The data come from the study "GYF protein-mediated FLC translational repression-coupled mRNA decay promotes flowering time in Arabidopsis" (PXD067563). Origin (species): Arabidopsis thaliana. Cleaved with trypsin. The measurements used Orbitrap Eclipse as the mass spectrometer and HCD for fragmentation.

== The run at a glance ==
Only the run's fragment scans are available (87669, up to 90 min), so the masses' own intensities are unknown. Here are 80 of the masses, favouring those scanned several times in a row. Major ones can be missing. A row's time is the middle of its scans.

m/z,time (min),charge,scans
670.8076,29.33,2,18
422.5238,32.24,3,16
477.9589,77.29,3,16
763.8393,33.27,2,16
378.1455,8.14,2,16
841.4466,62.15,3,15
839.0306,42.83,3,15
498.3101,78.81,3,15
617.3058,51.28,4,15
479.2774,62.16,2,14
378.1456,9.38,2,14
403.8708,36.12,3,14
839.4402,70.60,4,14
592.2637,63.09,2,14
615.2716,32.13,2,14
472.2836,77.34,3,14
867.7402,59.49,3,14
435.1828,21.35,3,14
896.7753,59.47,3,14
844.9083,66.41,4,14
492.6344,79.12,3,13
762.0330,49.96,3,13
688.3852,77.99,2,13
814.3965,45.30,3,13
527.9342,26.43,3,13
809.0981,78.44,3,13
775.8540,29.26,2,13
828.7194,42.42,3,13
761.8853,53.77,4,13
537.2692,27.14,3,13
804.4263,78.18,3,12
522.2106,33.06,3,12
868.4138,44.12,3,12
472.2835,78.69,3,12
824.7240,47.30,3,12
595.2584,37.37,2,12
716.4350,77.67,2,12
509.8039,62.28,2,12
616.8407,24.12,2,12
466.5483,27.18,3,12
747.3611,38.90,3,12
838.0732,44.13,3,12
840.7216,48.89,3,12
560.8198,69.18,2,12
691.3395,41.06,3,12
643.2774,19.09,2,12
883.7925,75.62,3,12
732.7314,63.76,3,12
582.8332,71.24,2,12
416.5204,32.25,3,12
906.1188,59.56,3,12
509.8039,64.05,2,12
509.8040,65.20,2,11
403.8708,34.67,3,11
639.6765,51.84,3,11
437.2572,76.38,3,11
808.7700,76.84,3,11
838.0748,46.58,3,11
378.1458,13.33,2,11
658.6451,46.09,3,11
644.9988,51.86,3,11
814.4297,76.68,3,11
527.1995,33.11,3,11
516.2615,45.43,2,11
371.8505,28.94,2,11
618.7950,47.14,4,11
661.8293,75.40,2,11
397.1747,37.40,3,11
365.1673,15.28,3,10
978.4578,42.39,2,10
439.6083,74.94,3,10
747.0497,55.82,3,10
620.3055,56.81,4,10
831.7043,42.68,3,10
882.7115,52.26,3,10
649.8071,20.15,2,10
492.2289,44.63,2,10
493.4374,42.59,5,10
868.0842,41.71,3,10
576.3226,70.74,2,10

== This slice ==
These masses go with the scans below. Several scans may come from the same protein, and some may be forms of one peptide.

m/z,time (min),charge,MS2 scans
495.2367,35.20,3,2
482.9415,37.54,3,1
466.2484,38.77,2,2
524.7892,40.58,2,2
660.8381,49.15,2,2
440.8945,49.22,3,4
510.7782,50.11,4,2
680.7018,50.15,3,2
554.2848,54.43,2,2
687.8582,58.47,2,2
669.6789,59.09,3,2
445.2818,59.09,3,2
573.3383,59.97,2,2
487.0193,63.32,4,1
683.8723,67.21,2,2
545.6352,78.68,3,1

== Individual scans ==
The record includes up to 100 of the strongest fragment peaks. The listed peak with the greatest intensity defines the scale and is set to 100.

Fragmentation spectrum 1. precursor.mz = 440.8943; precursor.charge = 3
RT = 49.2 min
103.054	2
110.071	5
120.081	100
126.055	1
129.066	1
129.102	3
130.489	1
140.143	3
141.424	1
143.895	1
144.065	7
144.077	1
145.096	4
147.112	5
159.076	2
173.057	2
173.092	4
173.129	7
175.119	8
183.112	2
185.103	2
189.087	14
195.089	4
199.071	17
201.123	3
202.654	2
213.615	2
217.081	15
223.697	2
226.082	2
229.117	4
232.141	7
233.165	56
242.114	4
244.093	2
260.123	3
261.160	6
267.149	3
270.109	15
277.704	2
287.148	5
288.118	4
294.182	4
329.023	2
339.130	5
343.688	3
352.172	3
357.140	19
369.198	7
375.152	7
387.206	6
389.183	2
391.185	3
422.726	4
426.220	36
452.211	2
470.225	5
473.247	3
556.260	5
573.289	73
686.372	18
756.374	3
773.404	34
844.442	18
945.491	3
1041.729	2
Labelled peaks: 120.081 is F immonium | 573.289 is y5 | 233.165 is a2 | 426.220 is y4 | 773.404 is y7 | 686.372 is y6 | 844.442 is y8 | 199.071 is DT-18 internal | 217.081 is DT internal | 270.109 is DTA-18 internal | 189.087 is DT-28 internal | 175.119 is y1 | 369.198 is y3 | 375.152 is DTAS internal | 232.141 is y2 | 173.129 is SI-28 internal | 387.206 is y7^2 | 261.160 is b2 | 287.148 is y5^2 | 556.260 is y5-17 | 110.071 is H immonium | 173.092 is TA internal | 242.114 is TAS-18 internal | 422.726 is y8^2 | 229.117 is ID internal | 288.118 is DTA internal | 195.089 is GH internal | 145.096 is TA-28 internal | 343.688 is y6^2 | 945.491 is y9 | 473.247 is y9^2 | 201.123 is SI internal | 756.374 is y7-17 | 260.123 is TAS internal | 352.172 is y3-17 | 183.112 is SI-18 internal | 159.076 is AS internal | 213.615 is y4^2 | 185.103 is y3^2
Rank 1: FIDTASIFGHGR
How sure: 0.99

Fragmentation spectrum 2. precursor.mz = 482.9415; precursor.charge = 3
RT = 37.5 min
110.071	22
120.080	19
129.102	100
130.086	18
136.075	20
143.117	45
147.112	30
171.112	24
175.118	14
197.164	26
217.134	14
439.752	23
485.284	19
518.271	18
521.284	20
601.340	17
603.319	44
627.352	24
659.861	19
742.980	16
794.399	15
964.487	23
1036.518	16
Labelled peaks: 129.102 is y1-18 | 143.117 is IG-28 internal | 603.319 is y11^2 | 147.112 is y1 | 171.112 is IG internal | 627.352 is y5 | 964.487 is y8 | 110.071 is H immonium | 136.075 is Y immonium | 120.080 is F immonium | 659.861 is y12^2 | 518.271 is y9^2 | 130.086 is y1-17
Rank 1: KIGIAAEHGYFLK
How sure: 0.99

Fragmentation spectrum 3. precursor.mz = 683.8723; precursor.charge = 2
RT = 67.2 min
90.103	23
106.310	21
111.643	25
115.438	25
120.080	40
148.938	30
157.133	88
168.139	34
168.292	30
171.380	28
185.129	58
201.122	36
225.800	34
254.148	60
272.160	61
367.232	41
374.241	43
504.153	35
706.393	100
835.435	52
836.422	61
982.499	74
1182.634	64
Labelled peaks: 706.393 is y7 | 157.133 is a2 | 982.499 is y9 | 1182.634 is y11 | 272.160 is b3 | 254.148 is b3-18 | 185.129 is b2 | 835.435 is y8 | 374.241 is y4 | 367.232 is b4-18 | 120.080 is F immonium | 201.122 is y2-17
Rank 1: ALSLFEFGQGVAK
How sure: 0.99

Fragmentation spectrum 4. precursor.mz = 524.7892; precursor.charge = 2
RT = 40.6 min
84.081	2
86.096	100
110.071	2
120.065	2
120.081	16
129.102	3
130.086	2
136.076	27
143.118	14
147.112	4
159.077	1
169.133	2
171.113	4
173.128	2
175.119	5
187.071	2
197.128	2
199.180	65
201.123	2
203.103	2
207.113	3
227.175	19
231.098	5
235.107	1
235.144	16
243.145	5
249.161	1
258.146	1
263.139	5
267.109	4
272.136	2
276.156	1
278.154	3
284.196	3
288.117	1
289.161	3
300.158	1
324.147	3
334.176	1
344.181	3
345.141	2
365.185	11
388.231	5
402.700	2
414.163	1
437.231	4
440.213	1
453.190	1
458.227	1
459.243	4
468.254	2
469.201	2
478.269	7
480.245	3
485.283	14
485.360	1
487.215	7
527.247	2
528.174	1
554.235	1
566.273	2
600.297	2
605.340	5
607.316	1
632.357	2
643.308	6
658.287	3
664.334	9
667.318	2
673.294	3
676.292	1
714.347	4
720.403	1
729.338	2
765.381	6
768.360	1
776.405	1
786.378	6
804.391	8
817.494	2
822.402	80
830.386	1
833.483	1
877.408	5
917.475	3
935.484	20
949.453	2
Labelled peaks: 86.096 is L/I immonium | 822.402 is y8 | 199.180 is a2 | 935.484 is y9 | 227.175 is b2 | 143.118 is LG-28 internal | 365.185 is y3 | 664.334 is y6 | 804.391 is y8-18 | 478.269 is y4 | 765.381 is y7 | 171.113 is LG internal | 147.112 is y1 | 459.243 is y9-18^2 | 278.154 is y2 | 129.102 is y1-18 | 917.475 is y9-18 | 284.196 is b3 | 402.700 is y8-18^2 | 173.128 is LS-28 internal | 201.123 is LS internal | 84.081 is K-17 immonium | 187.071 is GE internal | 345.141 is GTGE internal | 130.086 is y1-17 | 607.316 is y5 | 159.077 is GT internal | 288.117 is TGE internal
Rank 1: ILGTGELSMK
How sure: 0.99

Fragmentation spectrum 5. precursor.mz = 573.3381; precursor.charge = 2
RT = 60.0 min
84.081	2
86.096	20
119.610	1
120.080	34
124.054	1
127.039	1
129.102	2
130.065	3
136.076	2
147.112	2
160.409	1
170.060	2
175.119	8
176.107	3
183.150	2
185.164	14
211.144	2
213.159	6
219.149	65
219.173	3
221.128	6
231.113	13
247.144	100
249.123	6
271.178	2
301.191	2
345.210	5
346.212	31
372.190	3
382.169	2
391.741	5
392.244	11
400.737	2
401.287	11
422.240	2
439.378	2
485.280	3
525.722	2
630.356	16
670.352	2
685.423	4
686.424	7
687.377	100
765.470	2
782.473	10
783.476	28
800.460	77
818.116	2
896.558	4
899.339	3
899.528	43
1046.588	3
Labelled peaks: 687.377 is y7 | 247.144 is b2 | 800.460 is y8 | 219.149 is a2 | 899.528 is y9 | 120.080 is F immonium | 346.212 is b3 | 86.096 is L/I immonium | 630.356 is b7 | 185.164 is VI-28 internal | 401.287 is y3 | 175.119 is y1 | 213.159 is VI internal | 1046.588 is y10 | 670.352 is y7-17 | 400.737 is y8^2 | 271.178 is y2-17
Rank 1: VFVIGGGDILR
How sure: 0.99

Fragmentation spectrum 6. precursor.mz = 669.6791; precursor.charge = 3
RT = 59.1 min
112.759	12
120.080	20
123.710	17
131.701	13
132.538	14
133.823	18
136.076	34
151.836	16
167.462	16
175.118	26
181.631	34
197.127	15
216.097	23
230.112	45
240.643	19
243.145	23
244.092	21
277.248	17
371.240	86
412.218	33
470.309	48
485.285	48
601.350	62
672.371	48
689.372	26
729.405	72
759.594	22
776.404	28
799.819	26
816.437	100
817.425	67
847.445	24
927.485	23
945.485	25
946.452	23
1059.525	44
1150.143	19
Labelled peaks: 816.437 is y8 | 371.240 is y3 | 729.405 is y7 | 601.350 is y5 | 470.309 is y4 | 230.112 is b2 | 1059.525 is y10 | 136.076 is Y immonium | 412.218 is b4-18 | 175.118 is y1 | 945.485 is y9 | 216.097 is SGA internal | 927.485 is y9-18 | 244.092 is NE internal | 197.127 is VP internal
Rank 1: TQVTIEYINESGAMVPVR
How sure: 0.99

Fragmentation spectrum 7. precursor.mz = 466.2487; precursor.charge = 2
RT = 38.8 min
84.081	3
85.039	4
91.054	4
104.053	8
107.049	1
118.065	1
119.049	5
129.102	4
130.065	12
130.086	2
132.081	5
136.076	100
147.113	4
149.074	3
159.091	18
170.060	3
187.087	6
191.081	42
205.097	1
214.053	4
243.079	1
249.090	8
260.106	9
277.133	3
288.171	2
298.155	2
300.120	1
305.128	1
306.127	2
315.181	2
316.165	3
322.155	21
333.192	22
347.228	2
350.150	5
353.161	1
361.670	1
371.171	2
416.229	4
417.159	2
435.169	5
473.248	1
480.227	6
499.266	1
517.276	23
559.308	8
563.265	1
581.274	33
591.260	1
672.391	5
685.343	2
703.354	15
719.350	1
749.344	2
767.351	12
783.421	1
Labelled peaks: 260.106 is b2 | 559.308 is y5 | 104.053 is M immonium | 672.391 is y6 | 147.113 is y1 | 129.102 is y1-18 | 84.081 is K-17 immonium | 130.086 is y1-17 | 347.228 is y3 | 243.079 is b2-17 | 783.421 is y7-17
Rank 1: MQIPDSLK
How sure: 0.90

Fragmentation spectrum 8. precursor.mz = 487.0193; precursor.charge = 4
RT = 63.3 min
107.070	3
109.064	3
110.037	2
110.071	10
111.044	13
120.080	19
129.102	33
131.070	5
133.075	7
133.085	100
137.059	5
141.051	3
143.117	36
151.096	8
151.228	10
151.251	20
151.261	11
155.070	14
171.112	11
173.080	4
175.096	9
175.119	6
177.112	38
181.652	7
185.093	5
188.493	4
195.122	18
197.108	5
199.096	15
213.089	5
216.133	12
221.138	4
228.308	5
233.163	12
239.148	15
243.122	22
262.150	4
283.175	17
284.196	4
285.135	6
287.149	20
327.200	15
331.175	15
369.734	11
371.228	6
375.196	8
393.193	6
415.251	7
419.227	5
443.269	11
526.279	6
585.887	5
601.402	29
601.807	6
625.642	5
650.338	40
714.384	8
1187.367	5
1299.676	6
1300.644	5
Labelled peaks: 650.338 is y11^2 | 143.117 is a2 | 601.402 is y5 | 120.080 is F immonium | 171.112 is b2 | 443.269 is y7^2 | 369.734 is y6^2 | 110.071 is H immonium | 714.384 is y12^2 | 601.807 is y10^2 | 175.119 is y1 | 1299.676 is y11 | 262.150 is y2 | 284.196 is b3
Rank 1: GLLFSKPDSDFHLIISR
How sure: 0.99

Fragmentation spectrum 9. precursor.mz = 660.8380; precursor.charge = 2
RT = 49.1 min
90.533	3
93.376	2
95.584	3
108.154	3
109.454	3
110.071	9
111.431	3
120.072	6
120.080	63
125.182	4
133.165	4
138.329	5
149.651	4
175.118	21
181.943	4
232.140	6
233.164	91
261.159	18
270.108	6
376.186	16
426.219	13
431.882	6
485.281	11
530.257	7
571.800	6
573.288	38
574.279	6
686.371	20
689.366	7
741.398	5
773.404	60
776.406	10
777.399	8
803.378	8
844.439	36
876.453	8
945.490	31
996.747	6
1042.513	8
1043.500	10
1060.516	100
The same neutral mass as scan 1, in a different charge state and at about the same time. Recurring here: that scan's y1, y2, y4, y5, y6, y7, y8 and y9.
Labelled peaks: 1060.516 is y10 | 233.164 is a2 | 120.080 is F immonium | 773.404 is y7 | 573.288 is y5 | 844.439 is y8 | 945.490 is y9 | 175.118 is y1 | 686.371 is y6 | 261.159 is b2 | 376.186 is b3 | 426.219 is y4 | 110.071 is H immonium | 1042.513 is y10-18 | 530.257 is b5-18 | 232.140 is y2
Rank 1: FIDTASIFGHGR
How sure: 0.99

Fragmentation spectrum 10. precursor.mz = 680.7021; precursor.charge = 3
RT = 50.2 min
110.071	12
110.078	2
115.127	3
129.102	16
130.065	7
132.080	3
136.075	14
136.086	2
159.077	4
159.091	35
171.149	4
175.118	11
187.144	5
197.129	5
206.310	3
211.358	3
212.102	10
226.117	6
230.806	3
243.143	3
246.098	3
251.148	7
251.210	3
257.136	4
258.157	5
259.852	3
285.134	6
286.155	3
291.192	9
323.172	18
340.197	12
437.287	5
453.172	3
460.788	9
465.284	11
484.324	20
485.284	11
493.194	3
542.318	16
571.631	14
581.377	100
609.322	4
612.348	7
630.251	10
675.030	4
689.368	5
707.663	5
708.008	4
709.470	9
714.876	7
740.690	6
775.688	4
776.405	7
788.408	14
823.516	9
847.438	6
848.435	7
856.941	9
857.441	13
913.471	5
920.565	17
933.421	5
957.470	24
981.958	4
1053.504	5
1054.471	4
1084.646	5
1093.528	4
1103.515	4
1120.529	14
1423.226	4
Labelled peaks: 581.377 is y5 | 957.470 is b8 | 484.324 is y4 | 920.565 is y8 | 542.318 is y9^2 | 136.075 is Y immonium | 788.408 is y13^2 | 571.631 is y14^3 | 1120.529 is b9 | 857.441 is y14^2 isotope | 340.197 is PNK internal | 110.071 is H immonium | 175.118 is y1 | 465.284 is b4 | 212.102 is PN internal | 291.192 is y5^2 | 823.516 is y7 | 460.788 is y8^2 | 709.470 is y6 | 856.941 is y14^2 | 612.348 is b5 | 848.435 is y14-17^2 | 714.876 is y12^2 | 251.148 is LH internal | 285.134 is HF internal | 187.144 is a2 | 197.129 is b2-18 | 437.287 is a4 | 913.471 is y15^2 | 609.322 is y15^3 | 675.030 is precursor-17^3 | 493.194 is FTED internal | 243.143 is NK internal
Rank 1: LTLHFTEDYPNKPPIVR
How sure: 0.99

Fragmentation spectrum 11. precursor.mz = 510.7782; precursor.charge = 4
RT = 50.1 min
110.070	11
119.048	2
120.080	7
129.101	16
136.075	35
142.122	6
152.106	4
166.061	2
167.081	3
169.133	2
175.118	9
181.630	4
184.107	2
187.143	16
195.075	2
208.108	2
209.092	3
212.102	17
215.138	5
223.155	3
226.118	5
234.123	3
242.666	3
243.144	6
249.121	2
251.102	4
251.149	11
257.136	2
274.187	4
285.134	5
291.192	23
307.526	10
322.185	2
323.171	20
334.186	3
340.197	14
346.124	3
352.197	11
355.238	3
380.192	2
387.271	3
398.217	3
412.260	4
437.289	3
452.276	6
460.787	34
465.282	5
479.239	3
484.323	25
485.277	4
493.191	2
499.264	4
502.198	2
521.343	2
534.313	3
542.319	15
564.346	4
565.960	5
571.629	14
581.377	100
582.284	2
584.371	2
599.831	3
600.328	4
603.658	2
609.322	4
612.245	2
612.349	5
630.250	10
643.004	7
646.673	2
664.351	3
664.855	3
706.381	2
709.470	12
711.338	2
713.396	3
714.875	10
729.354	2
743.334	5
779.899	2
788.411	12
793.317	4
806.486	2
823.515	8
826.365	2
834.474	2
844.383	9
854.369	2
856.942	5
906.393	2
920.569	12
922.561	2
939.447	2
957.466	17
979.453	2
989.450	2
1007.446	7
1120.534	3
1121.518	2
The same neutral mass as scan 10, at another charge and at about the same time. Recurring here: that scan's y8, y8^2, y9^2, y12^2, y13^2, y14^2, y14^3 and y15^3.
Labelled peaks: 581.377 is y5 | 136.075 is Y immonium | 460.787 is y8^2 | 484.323 is y4 | 291.192 is y5^2 | 212.102 is PN internal | 957.466 is b8 | 187.143 is a2 | 542.319 is y9^2 | 571.629 is y14^3 | 340.197 is PNK internal | 788.411 is y13^2 | 920.569 is y8 | 709.470 is y6 | 110.070 is H immonium | 251.149 is LH internal | 352.197 is TLH internal | 714.875 is y12^2 | 307.526 is y8^3 | 175.118 is y1 | 823.515 is y7 | 120.080 is F immonium | 643.004 is y16^3 | 243.144 is NK internal | 452.276 is y8-17^2 | 215.138 is b2 | 465.282 is b4 | 285.134 is HF internal | 612.349 is b5 | 856.942 is y14^2 | 274.187 is y2 | 564.346 is y5-17 | 499.264 is TLHF internal | 609.322 is y15^3 | 600.328 is y10^2 isotope | 412.260 is y7^2 | 398.217 is LHF internal | 355.238 is y6^2 | 664.855 is y11^2 isotope | 713.396 is b6 | 1120.534 is b9 | 387.271 is y3 | 479.239 is b8^2 | 437.289 is a4 | 599.831 is y10^2 | 346.124 is TED internal | 242.666 is y4^2 | 223.155 is LH-28 internal | 334.186 is TLH-18 internal | 664.351 is y11^2 | 493.191 is FTED internal | 184.107 is PN-28 internal | 249.121 is FT internal | 779.899 is y13-17^2 | 806.486 is y7-17 | 939.447 is b8-18
Rank 1: LTLHFTEDYPNKPPIVR
How sure: 0.99

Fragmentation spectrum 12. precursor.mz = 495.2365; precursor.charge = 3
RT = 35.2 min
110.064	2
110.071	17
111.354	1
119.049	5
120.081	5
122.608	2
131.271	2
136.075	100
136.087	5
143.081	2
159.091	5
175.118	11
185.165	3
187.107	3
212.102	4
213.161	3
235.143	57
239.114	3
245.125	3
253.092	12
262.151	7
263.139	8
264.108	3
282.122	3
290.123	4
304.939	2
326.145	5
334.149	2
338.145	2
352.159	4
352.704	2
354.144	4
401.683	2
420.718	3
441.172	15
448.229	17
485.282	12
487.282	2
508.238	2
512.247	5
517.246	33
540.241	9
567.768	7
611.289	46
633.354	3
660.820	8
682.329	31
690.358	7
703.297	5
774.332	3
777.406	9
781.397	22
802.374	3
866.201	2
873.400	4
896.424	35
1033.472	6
Labelled peaks: 136.075 is Y immonium | 235.143 is a2 | 611.289 is y4 | 896.424 is y7 | 517.246 is y8^2 | 682.329 is y5 | 781.397 is y6 | 110.071 is H immonium | 448.229 is y3 | 441.172 is STHD internal | 253.092 is HD internal | 175.118 is y1 | 263.139 is b2 | 660.820 is y11^2 | 262.151 is y2 | 567.768 is y9^2 | 1033.472 is y8 | 159.091 is W immonium | 326.145 is STH internal | 703.297 is b6 | 352.159 is b6^2 | 873.400 is b8 | 245.125 is b2-18 | 239.114 is TH internal | 802.374 is b7 | 187.107 is VS internal | 508.238 is y8-18^2 | 401.683 is b7^2
Rank 1: YVSTHDVAYWSR
How sure: 0.99

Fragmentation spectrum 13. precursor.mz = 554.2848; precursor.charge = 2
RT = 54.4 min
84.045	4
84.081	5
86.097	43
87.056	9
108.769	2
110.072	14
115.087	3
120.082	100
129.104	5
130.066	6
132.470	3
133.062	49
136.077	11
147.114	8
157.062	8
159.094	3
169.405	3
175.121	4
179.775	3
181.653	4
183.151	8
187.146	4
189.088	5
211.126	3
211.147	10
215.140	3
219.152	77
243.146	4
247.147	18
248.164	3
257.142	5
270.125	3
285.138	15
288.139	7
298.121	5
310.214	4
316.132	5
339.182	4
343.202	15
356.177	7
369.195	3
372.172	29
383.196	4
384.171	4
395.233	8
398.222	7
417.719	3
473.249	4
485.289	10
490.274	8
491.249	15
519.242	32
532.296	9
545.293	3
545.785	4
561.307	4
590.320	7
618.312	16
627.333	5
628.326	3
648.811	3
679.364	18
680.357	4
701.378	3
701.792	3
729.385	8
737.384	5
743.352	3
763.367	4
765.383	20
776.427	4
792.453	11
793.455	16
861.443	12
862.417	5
Labelled peaks: 120.082 is F immonium | 86.097 is L/I immonium | 679.364 is y5 | 110.072 is H immonium | 792.453 is y6 | 532.296 is y4 | 395.233 is y3 | 147.114 is y1 | 288.139 is a2 | 398.222 is IFH internal | 84.081 is K-17 immonium | 316.132 is b2 | 129.104 is y1-18 | 298.121 is b2-18 | 545.785 is precursor-17^2 | 84.045 is E-18 immonium | 248.164 is y2 | 545.293 is precursor-18^2 | 159.094 is W immonium
Rank 1: EWIFHFTK
How sure: 0.99

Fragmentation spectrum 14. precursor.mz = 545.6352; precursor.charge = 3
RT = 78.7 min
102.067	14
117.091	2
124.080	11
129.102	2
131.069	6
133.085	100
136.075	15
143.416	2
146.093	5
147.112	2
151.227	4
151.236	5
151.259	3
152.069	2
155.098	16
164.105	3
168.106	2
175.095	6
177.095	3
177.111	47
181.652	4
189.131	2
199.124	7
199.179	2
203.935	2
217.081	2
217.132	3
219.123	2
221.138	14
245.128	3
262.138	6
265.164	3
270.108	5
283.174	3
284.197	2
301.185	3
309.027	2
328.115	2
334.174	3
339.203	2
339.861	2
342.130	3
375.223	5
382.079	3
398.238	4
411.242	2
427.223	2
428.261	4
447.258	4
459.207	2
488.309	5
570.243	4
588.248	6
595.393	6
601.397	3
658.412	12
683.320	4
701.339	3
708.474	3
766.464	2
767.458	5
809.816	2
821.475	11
Labelled peaks: 136.075 is Y immonium | 658.412 is y6 | 821.475 is y7 | 262.138 is y2 | 588.248 is b5 | 488.309 is y4 | 375.223 is y3 | 570.243 is b5-18 | 683.320 is b6-18 | 601.397 is y5 | 701.339 is b6 | 147.112 is y1 | 411.242 is y7^2 | 129.102 is y1-18 | 459.207 is b4
Rank 1: LEDTELIYGILIDK
How sure: 0.99

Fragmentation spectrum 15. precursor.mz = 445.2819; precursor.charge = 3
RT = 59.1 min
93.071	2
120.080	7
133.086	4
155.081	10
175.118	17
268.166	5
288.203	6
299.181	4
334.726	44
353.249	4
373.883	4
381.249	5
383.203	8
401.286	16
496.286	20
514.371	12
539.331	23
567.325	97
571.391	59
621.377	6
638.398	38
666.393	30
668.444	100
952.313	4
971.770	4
Labelled peaks: 668.444 is y6 | 567.325 is b5 | 571.391 is y5 | 334.726 is y6^2 | 638.398 is a6 | 666.393 is b6 | 539.331 is a5 | 496.286 is b4 | 175.118 is y1 | 401.286 is y3 | 514.371 is y4 | 155.081 is PG internal | 383.203 is b3 | 288.203 is y2 | 268.166 is AVP internal | 381.249 is LAVP internal
Rank 1: RPELAVPGLLLR
How sure: 0.99

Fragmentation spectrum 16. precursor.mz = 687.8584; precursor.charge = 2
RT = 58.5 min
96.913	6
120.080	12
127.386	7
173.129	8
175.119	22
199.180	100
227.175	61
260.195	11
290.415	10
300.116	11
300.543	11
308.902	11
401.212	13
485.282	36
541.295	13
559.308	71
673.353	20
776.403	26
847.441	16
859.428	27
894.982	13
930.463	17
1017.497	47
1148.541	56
Labelled peaks: 199.180 is a2 | 559.308 is y5 | 227.175 is b2 | 1148.541 is y10 | 1017.497 is y9 | 859.428 is y7 | 673.353 is y6 | 930.463 is y8 | 541.295 is y5-18 | 260.195 is y2 | 300.116 is PSD internal
Rank 1: IIMSAWNPSDLK
How sure: 0.99

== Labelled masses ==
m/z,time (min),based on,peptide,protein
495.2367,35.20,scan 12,YVSTHDVAYWSR,TPS7
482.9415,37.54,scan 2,KIGIAAEHGYFLK,TPS7
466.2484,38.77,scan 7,MQIPDSLK,RPL6
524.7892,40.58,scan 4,ILGTGELSMK,RPL15
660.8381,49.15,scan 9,FIDTASIFGHGR,ARP1
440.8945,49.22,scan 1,FIDTASIFGHGR,ARP1
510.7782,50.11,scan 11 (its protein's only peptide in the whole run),LTLHFTEDYPNKPPIVR,UBC3 (rests on one peptide)
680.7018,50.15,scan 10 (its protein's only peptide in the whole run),LTLHFTEDYPNKPPIVR,UBC3 (rests on one peptide)
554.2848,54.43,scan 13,EWIFHFTK,HXXXD-type acyl-transferase family protein (A0A384L9F6)
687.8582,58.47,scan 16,IIMSAWNPSDLK,THY-1 (or a close relative)
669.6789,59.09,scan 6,TQVTIEYINESGAMVPVR,METK4
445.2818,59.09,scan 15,RPELAVPGLLLR,FZL
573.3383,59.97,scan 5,VFVIGGGDILR,THY-1 (or a close relative)
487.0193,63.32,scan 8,GLLFSKPDSDFHLIISR,HXXXD-type acyl-transferase family protein (A0A384L9F6)
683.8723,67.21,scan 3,ALSLFEFGQGVAK,PUR7
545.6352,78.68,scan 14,LEDTELIYGILIDK,CCT5

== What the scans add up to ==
- Scans 2 and 12: 2 peptides of Probable alpha,alpha-trehalose-phosphate synthase [UDP-forming] 7 (TPS7, Q9LMI0). These scans cover residues 521-532 and 645-657 of its 851 residues.
- Scans 5 and 16: 2 peptides of Bifunctional dihydrofolate reductase-thymidylate synthase 1 (THY-1, Q05762). These scans cover residues 131-141 and 383-394 of its 519 residues. Each could also come from a close relative.
- Scans 8 and 13: 2 peptides of HXXXD-type acyl-transferase family protein (At3g50270, A0A384L9F6). These scans cover residues 45-61 and 235-242 of its 450 residues.